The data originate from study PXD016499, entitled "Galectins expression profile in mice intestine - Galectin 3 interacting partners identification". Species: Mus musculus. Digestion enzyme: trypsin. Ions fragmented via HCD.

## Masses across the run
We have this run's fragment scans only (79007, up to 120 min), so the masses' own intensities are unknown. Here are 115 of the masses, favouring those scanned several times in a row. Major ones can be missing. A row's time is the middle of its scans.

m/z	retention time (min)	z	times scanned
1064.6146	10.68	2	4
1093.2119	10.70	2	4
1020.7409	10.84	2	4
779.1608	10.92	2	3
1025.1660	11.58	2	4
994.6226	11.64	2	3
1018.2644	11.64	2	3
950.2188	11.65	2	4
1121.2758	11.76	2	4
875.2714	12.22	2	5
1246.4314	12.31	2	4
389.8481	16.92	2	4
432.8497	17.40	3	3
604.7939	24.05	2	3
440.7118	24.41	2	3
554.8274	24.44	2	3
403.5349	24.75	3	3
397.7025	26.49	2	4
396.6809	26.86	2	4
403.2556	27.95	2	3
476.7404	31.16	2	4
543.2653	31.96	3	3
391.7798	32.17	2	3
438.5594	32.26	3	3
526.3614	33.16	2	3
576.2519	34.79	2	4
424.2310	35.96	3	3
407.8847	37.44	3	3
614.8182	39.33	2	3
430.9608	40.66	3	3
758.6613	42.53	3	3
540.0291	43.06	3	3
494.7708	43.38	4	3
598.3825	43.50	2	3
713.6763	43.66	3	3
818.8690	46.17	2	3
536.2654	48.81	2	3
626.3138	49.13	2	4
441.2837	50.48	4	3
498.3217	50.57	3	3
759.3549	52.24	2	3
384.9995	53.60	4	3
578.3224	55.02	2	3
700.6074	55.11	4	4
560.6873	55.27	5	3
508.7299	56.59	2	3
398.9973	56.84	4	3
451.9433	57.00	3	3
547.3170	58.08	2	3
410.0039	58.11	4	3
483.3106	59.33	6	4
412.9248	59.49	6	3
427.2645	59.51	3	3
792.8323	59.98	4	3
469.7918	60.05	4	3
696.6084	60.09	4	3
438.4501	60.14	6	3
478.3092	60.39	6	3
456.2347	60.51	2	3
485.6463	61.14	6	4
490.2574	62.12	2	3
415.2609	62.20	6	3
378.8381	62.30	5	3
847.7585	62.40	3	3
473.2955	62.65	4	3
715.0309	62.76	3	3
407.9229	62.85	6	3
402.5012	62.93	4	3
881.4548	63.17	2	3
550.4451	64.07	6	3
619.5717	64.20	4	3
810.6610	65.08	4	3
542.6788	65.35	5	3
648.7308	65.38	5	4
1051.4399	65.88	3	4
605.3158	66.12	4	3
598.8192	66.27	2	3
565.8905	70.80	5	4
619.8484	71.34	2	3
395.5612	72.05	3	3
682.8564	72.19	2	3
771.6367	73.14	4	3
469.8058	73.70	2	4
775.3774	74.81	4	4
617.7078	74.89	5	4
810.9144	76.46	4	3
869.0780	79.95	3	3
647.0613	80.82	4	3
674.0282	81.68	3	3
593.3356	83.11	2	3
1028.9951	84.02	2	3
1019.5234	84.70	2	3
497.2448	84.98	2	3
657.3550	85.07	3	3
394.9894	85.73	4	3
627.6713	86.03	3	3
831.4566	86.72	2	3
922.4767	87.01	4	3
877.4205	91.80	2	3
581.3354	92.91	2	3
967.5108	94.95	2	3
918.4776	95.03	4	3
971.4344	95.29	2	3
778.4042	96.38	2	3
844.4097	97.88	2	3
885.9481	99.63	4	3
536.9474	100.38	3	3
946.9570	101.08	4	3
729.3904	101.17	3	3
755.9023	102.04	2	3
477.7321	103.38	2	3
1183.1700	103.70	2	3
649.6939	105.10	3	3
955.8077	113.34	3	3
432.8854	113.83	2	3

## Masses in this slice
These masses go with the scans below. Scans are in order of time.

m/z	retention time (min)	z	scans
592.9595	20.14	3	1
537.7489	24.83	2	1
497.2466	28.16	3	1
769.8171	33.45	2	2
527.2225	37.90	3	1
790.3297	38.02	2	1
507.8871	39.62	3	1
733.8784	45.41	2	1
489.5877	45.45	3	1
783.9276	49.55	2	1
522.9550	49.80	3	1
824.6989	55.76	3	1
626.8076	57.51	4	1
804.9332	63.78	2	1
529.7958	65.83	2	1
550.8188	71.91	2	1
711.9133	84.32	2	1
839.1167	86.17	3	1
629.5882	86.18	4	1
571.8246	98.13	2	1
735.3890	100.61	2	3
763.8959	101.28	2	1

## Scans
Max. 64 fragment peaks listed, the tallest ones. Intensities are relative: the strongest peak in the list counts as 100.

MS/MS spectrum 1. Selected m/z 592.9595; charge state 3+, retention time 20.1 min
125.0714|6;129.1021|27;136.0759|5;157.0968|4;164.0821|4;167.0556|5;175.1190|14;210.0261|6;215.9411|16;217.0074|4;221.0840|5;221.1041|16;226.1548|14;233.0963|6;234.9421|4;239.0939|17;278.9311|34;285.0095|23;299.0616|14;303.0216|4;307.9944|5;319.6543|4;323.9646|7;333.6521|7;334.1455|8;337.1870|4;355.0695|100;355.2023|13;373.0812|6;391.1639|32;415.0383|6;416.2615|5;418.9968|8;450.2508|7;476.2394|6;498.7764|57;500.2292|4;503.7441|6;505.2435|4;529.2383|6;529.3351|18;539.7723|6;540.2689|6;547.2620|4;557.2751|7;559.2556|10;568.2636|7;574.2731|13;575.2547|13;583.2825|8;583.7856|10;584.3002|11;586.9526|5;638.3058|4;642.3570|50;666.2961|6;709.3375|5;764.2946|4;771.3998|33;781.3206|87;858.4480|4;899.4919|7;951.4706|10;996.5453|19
Ion assignments: 175.1190 (y1 +R), 416.2615 (y3 +QL), 642.3570 (y5 +PE), 771.3998 (y6 +E), 899.4919 (y7 +K), 450.2508 (y7++), 996.5453 (y8 +P), 498.7764 (y8++), 529.2383 (b5), 666.2961 (b6 +H), 333.6521 (b6++), 781.3206 (b7 +D), 391.1639 (b7++), 503.7441 (b9++ +PK), 568.2636 (b10++ +E), 709.3375 (y12-NH3++), 764.2946 (b7-NH3), 559.2556 (b10-H2O++), 586.9526 (parent-H2O+++), 226.1548 (int. PK)
Best hit: RGEEGHDPKEPEQLR
ID confidence: 99%

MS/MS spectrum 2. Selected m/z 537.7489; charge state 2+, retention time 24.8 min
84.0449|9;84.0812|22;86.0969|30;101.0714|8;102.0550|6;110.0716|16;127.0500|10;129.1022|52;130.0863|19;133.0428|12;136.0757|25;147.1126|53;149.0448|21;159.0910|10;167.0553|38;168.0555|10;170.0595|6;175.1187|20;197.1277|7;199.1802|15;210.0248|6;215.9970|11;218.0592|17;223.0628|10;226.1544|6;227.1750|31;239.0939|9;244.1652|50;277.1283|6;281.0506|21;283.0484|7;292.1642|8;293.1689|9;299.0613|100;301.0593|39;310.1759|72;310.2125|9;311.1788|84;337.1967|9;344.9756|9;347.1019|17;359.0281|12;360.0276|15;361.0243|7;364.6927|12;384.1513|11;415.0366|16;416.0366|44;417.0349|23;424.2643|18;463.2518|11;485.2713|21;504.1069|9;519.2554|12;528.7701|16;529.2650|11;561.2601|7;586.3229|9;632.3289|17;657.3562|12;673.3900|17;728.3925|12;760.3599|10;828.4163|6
Ion assignments: 147.1126 (y1 +K), 244.1652 (y2 +P), 586.3229 (y5 +LND), 657.3562 (y6 +A), 728.3925 (y7 +A), 218.0592 (b2 +C(+57.02)G), 347.1019 (b3 +E), 129.1022 (y1-H2O), 130.0863 (y1-NH3), 226.1544 (y2-H2O), 133.0428 (a1), 84.0449 (immonium E-H2O), 84.0812 (immonium K-NH3), 86.0969 (immonium L/I), 102.0550 (immonium E)
Best hit: C(+57.02)GEAALNDPK
ID confidence: 99%

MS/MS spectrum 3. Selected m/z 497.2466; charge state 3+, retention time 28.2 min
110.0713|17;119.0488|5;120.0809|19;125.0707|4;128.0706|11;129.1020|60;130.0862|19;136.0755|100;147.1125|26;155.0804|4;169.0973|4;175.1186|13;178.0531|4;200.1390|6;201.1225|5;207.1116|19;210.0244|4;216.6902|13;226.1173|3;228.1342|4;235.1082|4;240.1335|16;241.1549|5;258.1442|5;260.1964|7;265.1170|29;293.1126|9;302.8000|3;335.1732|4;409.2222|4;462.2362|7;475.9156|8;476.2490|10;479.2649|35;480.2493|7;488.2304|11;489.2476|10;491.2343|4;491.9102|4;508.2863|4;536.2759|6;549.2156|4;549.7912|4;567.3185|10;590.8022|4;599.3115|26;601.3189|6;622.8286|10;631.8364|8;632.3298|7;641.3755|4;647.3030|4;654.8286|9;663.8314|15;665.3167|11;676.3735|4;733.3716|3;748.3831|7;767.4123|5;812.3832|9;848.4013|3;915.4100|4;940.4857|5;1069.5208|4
Ion assignments: 147.1125 (y1 +K), 260.1964 (y2 +I), 536.2759 (y4 +EM(+15.99)), 665.3167 (y5 +E), 812.3832 (y6 +F), 940.4857 (y7 +K), 1069.5208 (y8 +E), 599.3115 (y9++ +K), 663.8314 (y10++ +E), 293.1126 (b2 +YE), 129.1020 (y1-H2O), 130.0862 (y1-NH3), 601.3189 (y5-CH4SO), 647.3030 (y5-H2O), 748.3831 (y6-CH4SO), 590.8022 (y9-NH3++), 631.8364 (y10-CH4SO++), 654.8286 (y10-H2O++), 265.1170 (a2), 475.9156 (parent-CH4SO+++), 240.1335 (int. EK-H2O), 258.1442 (int. EK), 120.0809 (immonium F), 136.0755 (immonium Y), 476.2490 (parent-CH4SO+++ M+1)
Best hit: YEKEKFEEM(+15.99)IK
ID confidence: 99%

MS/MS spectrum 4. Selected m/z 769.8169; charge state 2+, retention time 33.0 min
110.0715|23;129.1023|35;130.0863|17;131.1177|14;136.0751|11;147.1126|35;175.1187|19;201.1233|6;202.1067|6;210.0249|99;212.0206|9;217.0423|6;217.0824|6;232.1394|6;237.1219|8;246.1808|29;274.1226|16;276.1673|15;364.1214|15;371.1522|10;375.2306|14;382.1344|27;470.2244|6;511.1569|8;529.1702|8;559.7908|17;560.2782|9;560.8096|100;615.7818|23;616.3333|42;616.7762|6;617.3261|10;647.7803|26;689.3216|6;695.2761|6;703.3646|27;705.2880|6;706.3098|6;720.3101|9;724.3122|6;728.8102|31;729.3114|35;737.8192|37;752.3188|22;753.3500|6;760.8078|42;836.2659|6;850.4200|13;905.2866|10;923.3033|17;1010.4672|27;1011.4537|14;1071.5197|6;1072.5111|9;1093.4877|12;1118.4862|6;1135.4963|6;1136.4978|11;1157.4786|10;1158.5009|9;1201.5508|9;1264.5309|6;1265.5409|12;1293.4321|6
Ion assignments: 147.1126 (y1 +K), 246.1808 (y2 +V), 375.2306 (y3 +E), 616.3333 (y6 +PGS), 703.3646 (y7 +S), 850.4200 (y8 +F), 1010.4672 (y9 +C(+57.02)), 1157.4786 (y10 +M(+15.99)), 647.7803 (y11++ +H), 705.2880 (y12++ +N(+0.98)), 382.1344 (b3 +EN(+0.98)H), 529.1702 (b4 +M(+15.99)), 836.2659 (b6 +C(+57.02)F), 923.3033 (b7 +S), 1293.4321 (b11), 129.1023 (y1-H2O), 130.0863 (y1-NH3), 615.7818 (y11-CH4SO++), 364.1214 (b3-H2O), 511.1569 (b4-H2O), 905.2866 (b7-H2O), 217.0824 (a2), 737.8192 (parent-CH4SO++), 760.8078 (parent-H2O++), 470.2244 (int. PGSEV), 110.0715 (immonium H)
Best hit: EN(+0.98)HM(+15.99)C(+57.02)FSPGSEVK
ID confidence: 99%

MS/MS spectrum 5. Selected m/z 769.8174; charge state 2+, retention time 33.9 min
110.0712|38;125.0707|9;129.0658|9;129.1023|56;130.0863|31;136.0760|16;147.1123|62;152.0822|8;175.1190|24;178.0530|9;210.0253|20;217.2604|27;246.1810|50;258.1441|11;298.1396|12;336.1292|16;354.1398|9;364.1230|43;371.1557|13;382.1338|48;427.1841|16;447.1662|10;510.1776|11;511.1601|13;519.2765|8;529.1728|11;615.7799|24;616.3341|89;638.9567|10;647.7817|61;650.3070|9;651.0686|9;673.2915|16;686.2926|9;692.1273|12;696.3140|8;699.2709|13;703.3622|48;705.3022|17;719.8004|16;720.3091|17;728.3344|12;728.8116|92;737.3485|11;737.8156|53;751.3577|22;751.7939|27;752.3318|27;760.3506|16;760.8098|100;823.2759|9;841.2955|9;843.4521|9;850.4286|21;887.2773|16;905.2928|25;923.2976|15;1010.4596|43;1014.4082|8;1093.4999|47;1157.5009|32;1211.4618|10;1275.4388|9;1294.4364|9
The same precursor as scan 4. Shared peaks include scan 4's y2, y6, y7, y8, y9, y10, y11++ and y12++.
Ion assignments: 147.1123 (y1 +K), 246.1810 (y2 +V), 519.2765 (y5 +GSE), 616.3341 (y6 +P), 703.3622 (y7 +S), 850.4286 (y8 +F), 1010.4596 (y9 +C(+57.02)), 1157.5009 (y10 +M(+15.99)), 647.7817 (y11++ +H), 705.3022 (y12++ +N(+0.98)), 382.1338 (b3 +EN(+0.98)H), 529.1728 (b4 +M(+15.99)), 923.2976 (b7 +C(+57.02)FS), 129.1023 (y1-H2O), 130.0863 (y1-NH3), 1093.4999 (y10-CH4SO), 615.7799 (y11-CH4SO++), 673.2915 (y12-CH4SO++), 364.1230 (b3-H2O), 511.1601 (b4-H2O), 905.2928 (b7-H2O), 1275.4388 (b11-H2O), 354.1398 (a3), 737.8156 (parent-CH4SO++), 760.8098 (parent-H2O++), 371.1557 (int. PGSE), 110.0712 (immonium H)
Best hit: EN(+0.98)HM(+15.99)C(+57.02)FSPGSEVK
ID confidence: 98%

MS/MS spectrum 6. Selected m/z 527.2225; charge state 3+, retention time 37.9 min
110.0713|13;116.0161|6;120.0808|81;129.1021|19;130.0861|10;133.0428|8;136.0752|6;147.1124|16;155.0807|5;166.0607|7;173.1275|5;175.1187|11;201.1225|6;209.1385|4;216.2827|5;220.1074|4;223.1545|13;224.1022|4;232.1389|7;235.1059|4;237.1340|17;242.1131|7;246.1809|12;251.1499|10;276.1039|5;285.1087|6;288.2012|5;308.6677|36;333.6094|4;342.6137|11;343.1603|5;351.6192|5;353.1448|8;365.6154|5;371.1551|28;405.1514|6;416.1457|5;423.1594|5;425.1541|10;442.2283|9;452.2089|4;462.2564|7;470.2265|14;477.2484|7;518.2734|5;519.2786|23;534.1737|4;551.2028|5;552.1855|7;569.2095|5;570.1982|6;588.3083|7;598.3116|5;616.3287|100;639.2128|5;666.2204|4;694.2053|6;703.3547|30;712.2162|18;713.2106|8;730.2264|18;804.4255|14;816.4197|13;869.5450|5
Compared with scan 5, this peptide measures about 41.03 Da heavier. Recurring here: that scan's y1, y2, y5, y6 and y7. Moved by the same mass: that scan's b3 to 423.1594, b4 to 570.1982.
Ion assignments: 147.1124 (y1 +K), 246.1809 (y2 +V), 462.2564 (y4 +SE), 519.2786 (y5 +G), 616.3287 (y6 +P), 308.6677 (y6++), 703.3547 (y7 +S), 423.1594 (b3 +(+42.01)-ENH), 570.1982 (b4 +M(+15.99)), 730.2264 (b5 +C(+57.02)), 365.6154 (b5++), 129.1021 (y1-H2O), 130.0861 (y1-NH3), 598.3116 (y6-H2O), 405.1514 (b3-H2O), 552.1855 (b4-H2O), 712.2162 (b5-H2O), 713.2106 (b5-NH3), 551.2028 (b9-NH3++), 155.0807 (int. PG), 224.1022 (int. SPG-H2O), 235.1059 (int. FS), 242.1131 (int. SPG), 371.1551 (int. PGSE), 470.2265 (int. PGSEV), 110.0713 (immonium H), 120.0808 (immonium F), 133.0428 (immonium C(cam))
Best hit: (+42.01)-ENHM(+15.99)C(+57.02)FSPGSEVK
ID confidence: 85%

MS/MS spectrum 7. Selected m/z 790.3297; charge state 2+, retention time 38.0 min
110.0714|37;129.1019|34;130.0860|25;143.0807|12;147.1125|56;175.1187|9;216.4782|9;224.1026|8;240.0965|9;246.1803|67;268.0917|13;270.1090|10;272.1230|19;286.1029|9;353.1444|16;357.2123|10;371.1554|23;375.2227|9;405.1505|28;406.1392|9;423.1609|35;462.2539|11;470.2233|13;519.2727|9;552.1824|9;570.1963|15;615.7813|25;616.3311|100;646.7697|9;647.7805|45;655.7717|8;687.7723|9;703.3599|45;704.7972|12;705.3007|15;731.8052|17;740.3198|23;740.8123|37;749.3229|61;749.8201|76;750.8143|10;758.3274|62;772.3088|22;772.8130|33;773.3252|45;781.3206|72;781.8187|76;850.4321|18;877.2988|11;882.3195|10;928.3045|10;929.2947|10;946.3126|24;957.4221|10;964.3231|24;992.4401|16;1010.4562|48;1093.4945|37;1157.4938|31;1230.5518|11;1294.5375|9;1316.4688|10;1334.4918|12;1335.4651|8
The same neutral mass as scan 6, in a different charge state and at about the same time. The peaks in common include scan 6's b3, b4, y1, y2, y4, y5, y6 and y7.
Ion assignments: 147.1125 (y1 +K), 246.1803 (y2 +V), 375.2227 (y3 +E), 462.2539 (y4 +S), 519.2727 (y5 +G), 616.3311 (y6 +P), 703.3599 (y7 +S), 850.4321 (y8 +F), 1010.4562 (y9 +C(+57.02)), 1157.4938 (y10 +M(+15.99)), 647.7805 (y11++ +H), 704.7972 (y12++ +N), 286.1029 (b2 +(+42.01)-EN), 423.1609 (b3 +H), 570.1963 (b4 +M(+15.99)), 877.2988 (b6 +C(+57.02)F), 964.3231 (b7 +S), 129.1019 (y1-H2O), 130.0860 (y1-NH3), 357.2123 (y3-H2O), 992.4401 (y9-H2O), 1093.4945 (y10-CH4SO), 1230.5518 (y11-CH4SO), 615.7813 (y11-CH4SO++), 268.0917 (b2-H2O), 405.1505 (b3-H2O), 406.1392 (b3-NH3), 552.1824 (b4-H2O), 946.3126 (b7-H2O), 1316.4688 (b11-H2O), 758.3274 (parent-CH4SO++), 781.3206 (parent-H2O++), 781.8187 (parent-NH3++), 371.1554 (int. PGSE), 470.2233 (int. PGSEV), 110.0714 (immonium H), 705.3007 (y12++ M+1)
Best hit: (+42.01)-ENHM(+15.99)C(+57.02)FSPGSEVK
ID confidence: 70%

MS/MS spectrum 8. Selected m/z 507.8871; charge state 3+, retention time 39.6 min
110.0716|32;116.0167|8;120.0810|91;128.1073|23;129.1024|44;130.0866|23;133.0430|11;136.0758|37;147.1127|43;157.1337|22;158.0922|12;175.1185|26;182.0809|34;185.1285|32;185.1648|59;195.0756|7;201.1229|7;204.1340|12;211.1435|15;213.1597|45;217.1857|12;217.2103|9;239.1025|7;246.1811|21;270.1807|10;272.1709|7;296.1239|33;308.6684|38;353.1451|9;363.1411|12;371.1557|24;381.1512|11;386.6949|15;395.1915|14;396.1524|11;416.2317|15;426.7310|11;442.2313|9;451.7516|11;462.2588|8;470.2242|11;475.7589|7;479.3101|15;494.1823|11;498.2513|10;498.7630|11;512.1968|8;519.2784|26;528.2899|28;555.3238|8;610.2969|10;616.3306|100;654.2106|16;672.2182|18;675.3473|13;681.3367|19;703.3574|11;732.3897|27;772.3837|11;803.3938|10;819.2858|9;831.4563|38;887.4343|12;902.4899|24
Against scan 4, this peptide measures about 16.98 Da lighter. The peaks in common include that scan's y1, y2, y6 and y7. Shifted by that mass: scan 4's b4 to 512.1968, b6 to 819.2858.
Ion assignments: 147.1127 (y1 +K), 246.1811 (y2 +V), 462.2588 (y4 +SE), 519.2784 (y5 +G), 616.3306 (y6 +P), 308.6684 (y6++), 703.3574 (y7 +S), 381.1512 (b3 +ENH), 512.1968 (b4 +M), 672.2182 (b5 +C(+57.02)), 819.2858 (b6 +F), 129.1024 (y1-H2O), 130.0866 (y1-NH3), 363.1411 (b3-H2O), 494.1823 (b4-H2O), 654.2106 (b5-H2O), 371.1557 (int. PGSE), 470.2242 (int. PGSEV), 110.0716 (immonium H), 120.0810 (immonium F), 133.0430 (immonium C(cam))
Best hit: ENHMC(+57.02)FSPGSEVK
ID confidence: 99%

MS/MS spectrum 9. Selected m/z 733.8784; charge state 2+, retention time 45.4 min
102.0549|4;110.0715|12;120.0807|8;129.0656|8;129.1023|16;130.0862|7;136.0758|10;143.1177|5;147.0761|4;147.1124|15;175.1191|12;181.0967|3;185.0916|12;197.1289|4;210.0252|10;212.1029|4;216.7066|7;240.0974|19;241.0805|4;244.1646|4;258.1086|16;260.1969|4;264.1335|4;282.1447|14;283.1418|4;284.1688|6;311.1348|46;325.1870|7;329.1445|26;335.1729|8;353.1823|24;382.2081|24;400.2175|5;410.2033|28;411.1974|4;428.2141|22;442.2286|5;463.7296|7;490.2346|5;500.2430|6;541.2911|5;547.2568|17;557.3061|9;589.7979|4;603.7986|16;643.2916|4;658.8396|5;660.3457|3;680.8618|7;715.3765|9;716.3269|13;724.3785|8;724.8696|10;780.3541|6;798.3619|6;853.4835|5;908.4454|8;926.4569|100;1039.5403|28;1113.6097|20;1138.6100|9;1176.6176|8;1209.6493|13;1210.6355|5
Ion assignments: 147.1124 (y1 +K), 284.1688 (y2 +H), 500.2430 (y4 +SE), 716.3269 (y6 +TD), 926.4569 (y8 +PL), 463.7296 (y8++), 1039.5403 (y9 +I), 1138.6100 (y10 +V), 1209.6493 (y11 +A), 258.1086 (b2 +EQ), 329.1445 (b3 +A), 428.2141 (b4 +V), 541.2911 (b5 +I), 129.1023 (y1-H2O), 130.0862 (y1-NH3), 908.4454 (y8-H2O), 660.3457 (y12-H2O++), 240.0974 (b2-H2O), 241.0805 (b2-NH3), 311.1348 (b3-H2O), 410.2033 (b4-H2O), 102.0549 (a1), 400.2175 (a4), 724.8696 (parent-H2O++), 643.2916 (int. PLTDSE), 110.0715 (immonium H)
Best hit: EQAVIPLTDSEHK
ID confidence: 99%

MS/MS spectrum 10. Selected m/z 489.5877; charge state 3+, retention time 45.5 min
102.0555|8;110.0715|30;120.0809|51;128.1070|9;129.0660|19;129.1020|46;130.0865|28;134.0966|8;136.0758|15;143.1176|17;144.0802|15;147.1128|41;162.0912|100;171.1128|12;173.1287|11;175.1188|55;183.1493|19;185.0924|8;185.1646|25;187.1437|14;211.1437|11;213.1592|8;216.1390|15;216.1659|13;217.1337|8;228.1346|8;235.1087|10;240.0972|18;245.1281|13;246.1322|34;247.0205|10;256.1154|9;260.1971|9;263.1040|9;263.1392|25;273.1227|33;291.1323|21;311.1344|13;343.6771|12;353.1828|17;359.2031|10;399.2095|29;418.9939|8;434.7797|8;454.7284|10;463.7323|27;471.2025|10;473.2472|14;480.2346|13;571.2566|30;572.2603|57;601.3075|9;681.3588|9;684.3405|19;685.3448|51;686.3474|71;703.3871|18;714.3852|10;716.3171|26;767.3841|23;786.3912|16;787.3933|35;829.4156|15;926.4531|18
Same neutral mass as scan 9, in a different charge state and at about the same time. The peaks in common include scan 9's y1, y6, y8 and y8++.
Ion assignments: 147.1128 (y1 +K), 716.3171 (y6), 829.4156 (y7 +L), 926.4531 (y8 +P), 463.7323 (y8++), 129.1020 (y1-H2O), 130.0865 (y1-NH3), 454.7284 (y8-H2O++), 240.0972 (b2-H2O), 311.1344 (b3-H2O), 102.0555 (a1), 110.0715 (immonium H)
Best hit: EQAVIPLTDSEHK
ID confidence: 90%

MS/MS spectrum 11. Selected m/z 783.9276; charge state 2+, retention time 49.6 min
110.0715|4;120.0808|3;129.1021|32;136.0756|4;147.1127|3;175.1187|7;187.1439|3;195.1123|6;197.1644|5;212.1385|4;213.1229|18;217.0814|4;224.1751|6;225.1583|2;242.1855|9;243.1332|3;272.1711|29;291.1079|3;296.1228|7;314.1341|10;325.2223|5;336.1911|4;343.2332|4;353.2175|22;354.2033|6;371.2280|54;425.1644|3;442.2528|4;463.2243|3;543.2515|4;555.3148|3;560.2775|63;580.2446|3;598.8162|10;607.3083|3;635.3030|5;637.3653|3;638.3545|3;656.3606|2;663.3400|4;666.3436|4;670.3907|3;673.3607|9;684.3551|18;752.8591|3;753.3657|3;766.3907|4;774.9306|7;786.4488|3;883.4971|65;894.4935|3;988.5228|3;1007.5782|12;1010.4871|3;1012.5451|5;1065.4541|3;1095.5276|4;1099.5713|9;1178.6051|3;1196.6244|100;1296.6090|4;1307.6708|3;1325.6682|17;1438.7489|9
Ion assignments: 175.1187 (y1 +R), 463.2243 (y5), 560.2775 (y6 +P), 673.3607 (y7 +L), 786.4488 (y8 +L), 883.4971 (y9 +P), 442.2528 (y9++), 1012.5451 (y10 +E), 1099.5713 (y11 +S), 1196.6244 (y12 +P), 598.8162 (y12++), 1325.6682 (y13 +E), 663.3400 (y13++), 1438.7489 (y14 +L), 242.1855 (b2 +KL), 371.2280 (b3 +E), 555.3148 (b5 +PS), 684.3551 (b6 +E), 894.4935 (b8 +PL), 1007.5782 (b9 +L), 543.2515 (y6-NH3), 1178.6051 (y12-H2O), 224.1751 (b2-H2O), 225.1583 (b2-NH3), 353.2175 (b3-H2O), 354.2033 (b3-NH3), 666.3436 (b6-H2O), 343.2332 (a3), 656.3606 (a6), 217.0814 (int. SE), 243.1332 (int. LE), 296.1228 (int. EPS-H2O), 314.1341 (int. EPS)
Best hit: KLEPSEPLLPGGSSR
ID confidence: 99%

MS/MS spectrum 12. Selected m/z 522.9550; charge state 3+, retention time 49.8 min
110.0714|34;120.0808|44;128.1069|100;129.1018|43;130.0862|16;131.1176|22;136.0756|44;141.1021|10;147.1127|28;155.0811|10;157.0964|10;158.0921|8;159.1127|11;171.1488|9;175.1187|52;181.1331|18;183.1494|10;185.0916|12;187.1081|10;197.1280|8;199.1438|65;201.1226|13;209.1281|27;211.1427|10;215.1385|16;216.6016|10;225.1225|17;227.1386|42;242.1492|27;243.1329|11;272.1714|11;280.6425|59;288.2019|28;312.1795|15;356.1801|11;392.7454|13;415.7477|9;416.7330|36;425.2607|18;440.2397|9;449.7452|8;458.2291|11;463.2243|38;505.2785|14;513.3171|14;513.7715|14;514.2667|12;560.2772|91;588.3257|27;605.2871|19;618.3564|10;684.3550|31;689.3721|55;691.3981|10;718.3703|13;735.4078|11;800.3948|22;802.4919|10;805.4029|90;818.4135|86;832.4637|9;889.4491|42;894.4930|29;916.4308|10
The same neutral mass as scan 11, at another charge and at about the same time. Shared peaks include scan 11's b6, b8, y1, y5 and y6.
Ion assignments: 175.1187 (y1 +R), 463.2243 (y5), 560.2772 (y6 +P), 280.6425 (y6++), 684.3550 (b6), 894.4930 (b8 +PL), 158.0921 (y1-NH3)
Best hit: KLEPSEPLLPGGSSR
ID confidence: 90%

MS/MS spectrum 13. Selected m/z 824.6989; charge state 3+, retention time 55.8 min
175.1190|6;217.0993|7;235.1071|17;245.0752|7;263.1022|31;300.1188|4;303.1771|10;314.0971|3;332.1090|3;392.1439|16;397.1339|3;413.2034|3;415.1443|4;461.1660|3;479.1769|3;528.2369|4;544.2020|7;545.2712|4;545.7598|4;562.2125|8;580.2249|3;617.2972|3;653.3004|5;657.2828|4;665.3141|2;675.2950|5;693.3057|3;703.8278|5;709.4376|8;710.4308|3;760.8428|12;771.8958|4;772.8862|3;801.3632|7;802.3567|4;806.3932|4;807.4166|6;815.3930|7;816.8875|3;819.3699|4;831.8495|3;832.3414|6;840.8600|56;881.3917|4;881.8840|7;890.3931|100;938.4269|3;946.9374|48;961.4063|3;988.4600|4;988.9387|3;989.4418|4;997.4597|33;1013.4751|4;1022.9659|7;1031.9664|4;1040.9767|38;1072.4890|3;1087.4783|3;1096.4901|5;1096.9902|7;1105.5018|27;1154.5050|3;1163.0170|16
Ion assignments: 175.1190 (y1 +R), 303.1771 (y2 +Q), 617.2972 (y5 +GQE), 819.3699 (y6 +W(+15.99)), 653.3004 (y11++), 703.8278 (y12++ +T), 760.8428 (y13++ +N), 840.8600 (y14++ +C(+57.02)), 890.3931 (y15++ +V), 946.9374 (y16++ +I), 997.4597 (y17++ +T), 1040.9767 (y18++ +S), 1105.5018 (y19++ +E), 1163.0170 (y20++ +D), 263.1022 (b2 +FD), 392.1439 (b3 +E), 479.1769 (b4 +S), 580.2249 (b5 +T), 693.3057 (b6 +I), 801.3632 (y6-H2O), 1072.4890 (y9-NH3), 831.8495 (y14-H2O++), 832.3414 (y14-NH3++), 881.3917 (y15-H2O++), 881.8840 (y15-NH3++), 938.4269 (y16-NH3++), 988.4600 (y17-H2O++), 988.9387 (y17-NH3++), 1031.9664 (y18-H2O++), 1096.4901 (y19-H2O++), 1096.9902 (y19-NH3++), 1154.5050 (y20-NH3++), 461.1660 (b4-H2O), 562.2125 (b5-H2O), 675.2950 (b6-H2O), 235.1071 (a2), 665.3141 (a6), 245.0752 (int. DE), 314.0971 (int. DES-H2O), 332.1090 (int. DES), 989.4418 (y17-NH3++ M+1)
Best hit: FDESTIVC(+57.02)NTSEGGRW(+15.99)GQEQR
ID confidence: 90%

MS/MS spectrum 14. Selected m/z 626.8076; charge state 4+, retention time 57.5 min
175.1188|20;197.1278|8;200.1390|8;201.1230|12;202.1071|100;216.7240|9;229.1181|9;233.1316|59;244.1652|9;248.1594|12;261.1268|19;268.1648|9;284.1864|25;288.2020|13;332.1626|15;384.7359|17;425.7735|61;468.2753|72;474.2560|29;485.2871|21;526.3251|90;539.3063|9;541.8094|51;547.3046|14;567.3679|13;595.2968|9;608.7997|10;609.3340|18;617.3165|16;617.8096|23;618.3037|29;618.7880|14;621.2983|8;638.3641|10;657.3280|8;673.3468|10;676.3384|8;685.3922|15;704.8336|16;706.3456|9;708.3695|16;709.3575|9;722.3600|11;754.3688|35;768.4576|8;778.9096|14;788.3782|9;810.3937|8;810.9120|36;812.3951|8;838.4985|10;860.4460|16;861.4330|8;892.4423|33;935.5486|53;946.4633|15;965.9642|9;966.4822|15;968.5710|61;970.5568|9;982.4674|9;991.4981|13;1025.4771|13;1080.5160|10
Ion assignments: 248.1594 (y2 +TK), 474.2560 (y4 +PE), 708.3695 (y6 +PH), 1080.5160 (y10), 704.8336 (y13++ +GRD), 754.3688 (y14++ +V), 810.9120 (y15++ +I), 892.4423 (y16++ +Y), 595.2968 (y16+++), 261.1268 (b2 +M(+15.99)I), 332.1626 (b3 +A), 229.1181 (y4-NH3++), 778.9096 (y15-CH4SO++), 860.4460 (y16-CH4SO++), 197.1278 (b2-CH4SO), 268.1648 (b3-CH4SO), 788.3782 (b15-NH3++), 233.1316 (a2)
Best hit: M(+15.99)IAGANFYIVGRDPAGM(+15.99)PHPETK
ID confidence: 99%

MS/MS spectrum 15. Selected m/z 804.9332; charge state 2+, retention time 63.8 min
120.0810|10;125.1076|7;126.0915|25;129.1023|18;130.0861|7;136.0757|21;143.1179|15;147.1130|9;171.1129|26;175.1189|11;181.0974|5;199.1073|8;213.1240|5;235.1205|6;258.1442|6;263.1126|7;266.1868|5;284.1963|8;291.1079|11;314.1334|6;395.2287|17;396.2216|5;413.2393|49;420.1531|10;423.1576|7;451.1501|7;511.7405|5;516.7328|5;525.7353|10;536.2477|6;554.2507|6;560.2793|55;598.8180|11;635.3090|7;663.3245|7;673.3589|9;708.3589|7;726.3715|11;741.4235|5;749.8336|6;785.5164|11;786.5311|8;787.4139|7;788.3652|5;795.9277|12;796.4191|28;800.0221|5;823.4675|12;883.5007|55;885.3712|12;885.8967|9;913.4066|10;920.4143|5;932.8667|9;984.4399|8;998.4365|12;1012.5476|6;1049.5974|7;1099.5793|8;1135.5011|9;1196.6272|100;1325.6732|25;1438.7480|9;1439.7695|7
Relative to scan 12, this peptide measures about 42.01 Da heavier. The peaks in common include that scan's y1 and y6. Shifted by that mass: that scan's b6 to 726.3715.
Ion assignments: 175.1189 (y1 +R), 560.2793 (y6), 673.3589 (y7 +L), 883.5007 (y9 +PL), 1012.5476 (y10 +E), 1099.5793 (y11 +S), 1196.6272 (y12 +P), 598.8180 (y12++), 1325.6732 (y13 +E), 1438.7480 (y14 +L), 171.1129 (b1 +(+42.01)-K), 284.1963 (b2 +L), 413.2393 (b3 +E), 726.3715 (b6 +PSE), 1049.5974 (b9 +PLL), 266.1868 (b2-H2O), 395.2287 (b3-H2O), 708.3589 (b6-H2O), 143.1179 (a1), 795.9277 (parent-H2O++), 796.4191 (parent-NH3++), 314.1334 (int. EPS)
Best hit: (+42.01)-KLEPSEPLLPGGSSR
ID confidence: 90%

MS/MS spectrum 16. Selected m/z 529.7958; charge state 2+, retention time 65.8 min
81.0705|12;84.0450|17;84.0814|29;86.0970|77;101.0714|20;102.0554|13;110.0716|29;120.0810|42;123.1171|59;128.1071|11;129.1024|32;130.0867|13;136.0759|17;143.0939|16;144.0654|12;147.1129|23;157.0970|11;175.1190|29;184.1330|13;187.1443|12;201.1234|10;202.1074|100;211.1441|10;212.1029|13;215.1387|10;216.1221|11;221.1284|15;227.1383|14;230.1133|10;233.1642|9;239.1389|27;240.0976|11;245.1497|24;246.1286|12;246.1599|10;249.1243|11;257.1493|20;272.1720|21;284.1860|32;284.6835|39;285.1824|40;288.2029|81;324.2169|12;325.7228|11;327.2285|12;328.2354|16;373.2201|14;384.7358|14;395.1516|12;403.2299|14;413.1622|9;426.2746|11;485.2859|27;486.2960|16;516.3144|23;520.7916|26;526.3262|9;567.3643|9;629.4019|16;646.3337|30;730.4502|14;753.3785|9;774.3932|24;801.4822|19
Ion assignments: 175.1190 (y1 +R), 288.2029 (y2 +L), 403.2299 (y3 +D), 516.3144 (y4 +L), 629.4019 (y5 +L), 730.4502 (y6 +T), 801.4822 (y7 +A), 240.0976 (b2-H2O), 413.1622 (b4-NH3), 753.3785 (b7-H2O), 101.0714 (a1), 230.1133 (a2), 520.7916 (parent-H2O++), 84.0450 (immonium E-H2O), 86.0970 (immonium L/I), 102.0554 (immonium E)
Best hit: QEATLLDLR
ID confidence: 99%

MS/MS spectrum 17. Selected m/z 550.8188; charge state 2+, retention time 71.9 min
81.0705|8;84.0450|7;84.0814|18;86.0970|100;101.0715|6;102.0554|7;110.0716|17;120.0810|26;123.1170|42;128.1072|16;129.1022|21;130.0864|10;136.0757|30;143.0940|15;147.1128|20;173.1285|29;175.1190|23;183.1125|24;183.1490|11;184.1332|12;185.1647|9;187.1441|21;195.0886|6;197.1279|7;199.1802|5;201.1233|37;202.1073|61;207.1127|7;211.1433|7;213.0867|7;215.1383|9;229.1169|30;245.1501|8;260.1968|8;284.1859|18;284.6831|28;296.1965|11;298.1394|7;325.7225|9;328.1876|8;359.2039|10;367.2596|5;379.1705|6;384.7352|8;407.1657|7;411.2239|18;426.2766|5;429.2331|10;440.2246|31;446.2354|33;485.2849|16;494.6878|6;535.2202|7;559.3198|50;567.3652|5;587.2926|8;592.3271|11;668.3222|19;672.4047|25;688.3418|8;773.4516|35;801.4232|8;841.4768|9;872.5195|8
Ion assignments: 175.1190 (y1 +R), 359.2039 (y3 +PS), 446.2354 (y4 +S), 559.3198 (y5 +L), 672.4047 (y6 +I), 773.4516 (y7 +T), 872.5195 (y8 +V), 229.1169 (b2 +LD), 328.1876 (b3 +V), 429.2331 (b4 +T), 411.2239 (b4-H2O), 201.1233 (a2), 86.0970 (immonium L/I)
Best hit: LDVTILSPSR
ID confidence: 99%

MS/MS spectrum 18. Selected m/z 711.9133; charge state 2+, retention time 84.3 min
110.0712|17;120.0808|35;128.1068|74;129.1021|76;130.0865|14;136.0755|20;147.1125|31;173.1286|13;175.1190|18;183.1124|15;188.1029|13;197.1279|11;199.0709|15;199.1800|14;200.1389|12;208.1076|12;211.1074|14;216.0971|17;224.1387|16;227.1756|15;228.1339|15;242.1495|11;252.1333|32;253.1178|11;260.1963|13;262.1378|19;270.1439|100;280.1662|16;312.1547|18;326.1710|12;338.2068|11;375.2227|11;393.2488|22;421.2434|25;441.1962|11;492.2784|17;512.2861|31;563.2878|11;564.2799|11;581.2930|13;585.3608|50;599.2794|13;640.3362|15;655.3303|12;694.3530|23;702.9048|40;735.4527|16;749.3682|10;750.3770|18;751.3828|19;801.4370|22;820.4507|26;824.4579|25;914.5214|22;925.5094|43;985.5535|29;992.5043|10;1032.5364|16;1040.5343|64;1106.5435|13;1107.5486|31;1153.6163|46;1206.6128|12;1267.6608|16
Ion assignments: 147.1125 (y1 +K), 260.1963 (y2 +I), 585.3608 (y5 +PDI), 801.4370 (y7 +TD), 914.5214 (y8 +I), 985.5535 (y9 +A), 129.1021 (y1-H2O), 130.0865 (y1-NH3), 208.1076 (b2-H2O), 421.2434 (b4-NH3), 492.2784 (b5-NH3), 820.4507 (b8-H2O), 1032.5364 (b10-H2O), 702.9048 (parent-H2O++), 326.1710 (int. PDI), 441.1962 (int. DPDI)
Best hit: QPVLAITDPDIIK
ID confidence: 95%

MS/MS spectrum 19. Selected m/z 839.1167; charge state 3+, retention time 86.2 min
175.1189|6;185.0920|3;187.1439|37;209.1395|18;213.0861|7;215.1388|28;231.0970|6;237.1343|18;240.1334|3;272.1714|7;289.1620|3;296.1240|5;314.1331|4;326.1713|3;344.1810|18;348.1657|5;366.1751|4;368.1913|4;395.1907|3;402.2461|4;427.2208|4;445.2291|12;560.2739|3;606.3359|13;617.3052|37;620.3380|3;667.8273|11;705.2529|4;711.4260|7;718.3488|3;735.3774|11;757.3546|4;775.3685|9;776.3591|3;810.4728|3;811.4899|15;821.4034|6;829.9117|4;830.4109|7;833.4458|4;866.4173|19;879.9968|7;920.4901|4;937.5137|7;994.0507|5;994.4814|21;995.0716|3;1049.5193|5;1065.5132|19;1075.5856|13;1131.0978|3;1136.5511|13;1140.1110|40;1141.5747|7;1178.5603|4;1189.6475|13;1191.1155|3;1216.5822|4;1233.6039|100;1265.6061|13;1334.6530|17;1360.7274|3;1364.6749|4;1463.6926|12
Ion assignments: 175.1189 (y1 +R), 879.9968 (y17++), 937.5137 (y18++ +D), 994.0507 (y19++ +I), 1075.5856 (y20++ +Y), 1140.1110 (y21++ +E), 1189.6475 (y22++ +V), 237.1343 (b2 +HV), 366.1751 (b3 +E), 757.3546 (b6 +YID), 1131.0978 (y21-H2O++), 348.1657 (b3-H2O), 209.1395 (a2), 833.4458 (parent-NH3+++)
Best hit: HVEYIDIERPSTGGLGFSVVALR
ID confidence: 90%
Likely also present: TLETPAAQMEGFLNR, charge 2, m/z 839.42; its peaks: 215.1388 (b2), 289.1620 (y2), 344.1810 (b3), 402.2461 (y3), 445.2291 (b4), 606.3359 (y5), 735.3774 (y6), 866.4173 (y7), 994.4814 (y8), 1065.5132 (y9), 1136.5511 (y10), 1233.6039 (y11), 1334.6530 (y12), 1463.6926 (y13)

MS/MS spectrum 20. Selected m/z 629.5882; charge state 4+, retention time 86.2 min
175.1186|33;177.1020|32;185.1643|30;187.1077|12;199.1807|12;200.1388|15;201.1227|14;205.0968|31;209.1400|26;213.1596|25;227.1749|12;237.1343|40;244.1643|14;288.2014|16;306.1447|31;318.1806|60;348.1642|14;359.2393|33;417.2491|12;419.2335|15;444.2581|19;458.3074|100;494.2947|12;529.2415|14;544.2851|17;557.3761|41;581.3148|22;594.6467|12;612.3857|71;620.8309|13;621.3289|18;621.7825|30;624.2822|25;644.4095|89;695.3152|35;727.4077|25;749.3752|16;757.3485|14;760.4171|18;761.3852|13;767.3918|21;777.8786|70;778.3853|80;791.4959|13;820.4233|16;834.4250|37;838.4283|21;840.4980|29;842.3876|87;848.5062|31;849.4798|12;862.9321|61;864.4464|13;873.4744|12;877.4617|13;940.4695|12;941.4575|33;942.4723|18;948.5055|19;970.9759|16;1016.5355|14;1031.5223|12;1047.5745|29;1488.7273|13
Same neutral mass as scan 19, in a different charge state and at about the same time. The peaks in common include scan 19's b2, b6 and y1.
Ion assignments: 175.1186 (y1 +R), 288.2014 (y2 +L), 359.2393 (y3 +A), 458.3074 (y4 +V), 557.3761 (y5 +V), 644.4095 (y6 +S), 848.5062 (y8 +GF), 237.1343 (b2 +HV), 529.2415 (b4 +EY), 757.3485 (b6 +ID), 749.3752 (b13++), 777.8786 (b14++ +G), 834.4250 (b15++ +L), 862.9321 (b16++ +G), 348.1642 (b3-H2O), 970.9759 (b18-H2O++), 209.1400 (a2), 318.1806 (int. LGF), 778.3853 (b14++ M+1)
Best hit: HVEYIDIERPSTGGLGFSVVALR
ID confidence: 99%

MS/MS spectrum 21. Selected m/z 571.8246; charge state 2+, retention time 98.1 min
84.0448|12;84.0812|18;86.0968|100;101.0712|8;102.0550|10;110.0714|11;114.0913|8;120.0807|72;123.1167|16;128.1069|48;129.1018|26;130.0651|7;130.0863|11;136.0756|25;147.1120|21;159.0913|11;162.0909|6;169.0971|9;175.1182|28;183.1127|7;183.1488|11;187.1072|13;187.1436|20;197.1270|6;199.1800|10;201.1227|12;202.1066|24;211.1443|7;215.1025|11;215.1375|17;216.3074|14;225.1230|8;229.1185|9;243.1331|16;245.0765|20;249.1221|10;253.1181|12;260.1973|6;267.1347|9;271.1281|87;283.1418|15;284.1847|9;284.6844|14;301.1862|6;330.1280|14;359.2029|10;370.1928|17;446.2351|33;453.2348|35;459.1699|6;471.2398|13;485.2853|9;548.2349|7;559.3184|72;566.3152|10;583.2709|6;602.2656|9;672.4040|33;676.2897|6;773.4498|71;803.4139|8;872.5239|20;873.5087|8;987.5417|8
Compared with scan 17, the neutral mass is about 42.01 Da heavier. Recurring here: that scan's y1, y3, y4, y5, y6, y7 and y8. Moved by the same mass: scan 17's b2 to 271.1281, b3 to 370.1928, b4 to 471.2398.
Ion assignments: 175.1182 (y1 +R), 359.2029 (y3 +PS), 446.2351 (y4 +S), 559.3184 (y5 +L), 672.4040 (y6 +I), 773.4498 (y7 +T), 872.5239 (y8 +V), 987.5417 (y9 +D), 271.1281 (b2 +(+42.01)-LD), 370.1928 (b3 +V), 471.2398 (b4 +T), 253.1181 (b2-H2O), 453.2348 (b4-H2O), 566.3152 (b5-H2O), 128.1069 (a1), 243.1331 (a2), 183.1127 (int. VT-H2O), 187.1072 (int. DV-CO), 187.1436 (int. TI-CO), 197.1270 (int. TI-H2O), 201.1227 (int. VT), 215.1025 (int. DV), 215.1375 (int. TI), 86.0968 (immonium L/I)
Best hit: (+42.01)-LDVTILSPSR
ID confidence: 90%

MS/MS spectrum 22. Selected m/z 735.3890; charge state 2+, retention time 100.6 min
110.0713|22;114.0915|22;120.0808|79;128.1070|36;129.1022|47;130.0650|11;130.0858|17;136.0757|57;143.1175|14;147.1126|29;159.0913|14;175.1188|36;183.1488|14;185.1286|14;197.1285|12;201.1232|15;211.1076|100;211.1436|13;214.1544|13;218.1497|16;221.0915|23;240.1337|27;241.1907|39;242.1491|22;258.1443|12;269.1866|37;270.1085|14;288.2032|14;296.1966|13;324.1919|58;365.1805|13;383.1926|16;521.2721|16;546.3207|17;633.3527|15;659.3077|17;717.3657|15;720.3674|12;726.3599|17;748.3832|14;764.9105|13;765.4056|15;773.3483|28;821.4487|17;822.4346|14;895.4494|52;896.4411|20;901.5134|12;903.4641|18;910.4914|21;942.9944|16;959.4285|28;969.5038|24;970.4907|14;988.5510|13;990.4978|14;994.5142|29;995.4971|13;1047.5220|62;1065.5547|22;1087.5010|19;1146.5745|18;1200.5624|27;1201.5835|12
Ion assignments: 147.1126 (y1 +K), 218.1497 (y2 +A), 546.3207 (y5 +IQS), 633.3527 (y6 +S), 748.3832 (y7 +D), 895.4494 (y8 +F), 994.5142 (y9 +V), 1065.5547 (y10 +A), 258.1443 (b3 +GSI), 129.1022 (y1-H2O), 130.0858 (y1-NH3), 201.1232 (y2-NH3), 240.1337 (b3-H2O), 120.0808 (immonium F)
Best hit: GSIFAVFDSIQSAK
ID confidence: 99%

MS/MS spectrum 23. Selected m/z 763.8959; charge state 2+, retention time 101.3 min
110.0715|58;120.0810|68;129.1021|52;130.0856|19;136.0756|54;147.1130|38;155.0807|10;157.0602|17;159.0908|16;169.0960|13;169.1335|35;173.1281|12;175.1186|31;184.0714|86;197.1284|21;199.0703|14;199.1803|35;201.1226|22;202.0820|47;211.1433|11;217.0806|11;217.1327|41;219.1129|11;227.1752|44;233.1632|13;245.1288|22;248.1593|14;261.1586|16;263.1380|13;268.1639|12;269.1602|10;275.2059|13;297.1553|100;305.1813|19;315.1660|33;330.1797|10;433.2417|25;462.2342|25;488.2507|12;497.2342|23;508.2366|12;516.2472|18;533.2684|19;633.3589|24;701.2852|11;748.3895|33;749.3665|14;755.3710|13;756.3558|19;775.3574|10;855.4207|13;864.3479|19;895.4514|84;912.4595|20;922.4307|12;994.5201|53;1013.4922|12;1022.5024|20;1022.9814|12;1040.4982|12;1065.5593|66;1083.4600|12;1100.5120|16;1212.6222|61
Compared with scan 22, the neutral mass is about 57.01 Da heavier. Recurring here: that scan's y1, y6, y7, y8, y9 and y10. Moved by the same mass: scan 22's b3 to 315.1660.
Ion assignments: 147.1130 (y1 +K), 305.1813 (y3 +SA), 433.2417 (y4 +Q), 633.3589 (y6 +SI), 748.3895 (y7 +D), 895.4514 (y8 +F), 994.5201 (y9 +V), 1065.5593 (y10 +A), 1212.6222 (y11 +F), 202.0820 (b2 +(+57.02)-GS), 315.1660 (b3 +I), 462.2342 (b4 +F), 533.2684 (b5 +A), 129.1021 (y1-H2O), 130.0856 (y1-NH3), 201.1226 (y2-NH3), 184.0714 (b2-H2O), 297.1553 (b3-H2O), 219.1129 (int. FA), 233.1632 (int. IF-CO), 261.1586 (int. IF), 120.0810 (immonium F)
Best hit: (+57.02)-GSIFAVFDSIQSAK
ID confidence: 70%

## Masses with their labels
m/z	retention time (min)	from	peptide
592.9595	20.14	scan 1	RGEEGHDPKEPEQLR
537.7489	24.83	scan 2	C(+57.02)GEAALNDPK
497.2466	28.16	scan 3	YEKEKFEEM(+15.99)IK
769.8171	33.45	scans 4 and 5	EN(+0.98)HM(+15.99)C(+57.02)FSPGSEVK
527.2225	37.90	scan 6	(+42.01)-ENHM(+15.99)C(+57.02)FSPGSEVK
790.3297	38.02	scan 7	(+42.01)-ENHM(+15.99)C(+57.02)FSPGSEVK (uncertain)
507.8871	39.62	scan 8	ENHMC(+57.02)FSPGSEVK
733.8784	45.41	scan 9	EQAVIPLTDSEHK
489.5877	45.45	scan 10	EQAVIPLTDSEHK
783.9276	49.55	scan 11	KLEPSEPLLPGGSSR
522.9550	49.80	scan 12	KLEPSEPLLPGGSSR
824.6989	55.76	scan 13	FDESTIVC(+57.02)NTSEGGRW(+15.99)GQEQR
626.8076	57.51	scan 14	M(+15.99)IAGANFYIVGRDPAGM(+15.99)PHPETK
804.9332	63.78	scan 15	(+42.01)-KLEPSEPLLPGGSSR
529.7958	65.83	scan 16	QEATLLDLR
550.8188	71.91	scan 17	LDVTILSPSR
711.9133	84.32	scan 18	QPVLAITDPDIIK
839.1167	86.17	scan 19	HVEYIDIERPSTGGLGFSVVALR
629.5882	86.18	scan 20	HVEYIDIERPSTGGLGFSVVALR
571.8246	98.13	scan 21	(+42.01)-LDVTILSPSR
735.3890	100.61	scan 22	GSIFAVFDSIQSAK
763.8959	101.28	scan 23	(+57.02)-GSIFAVFDSIQSAK (uncertain)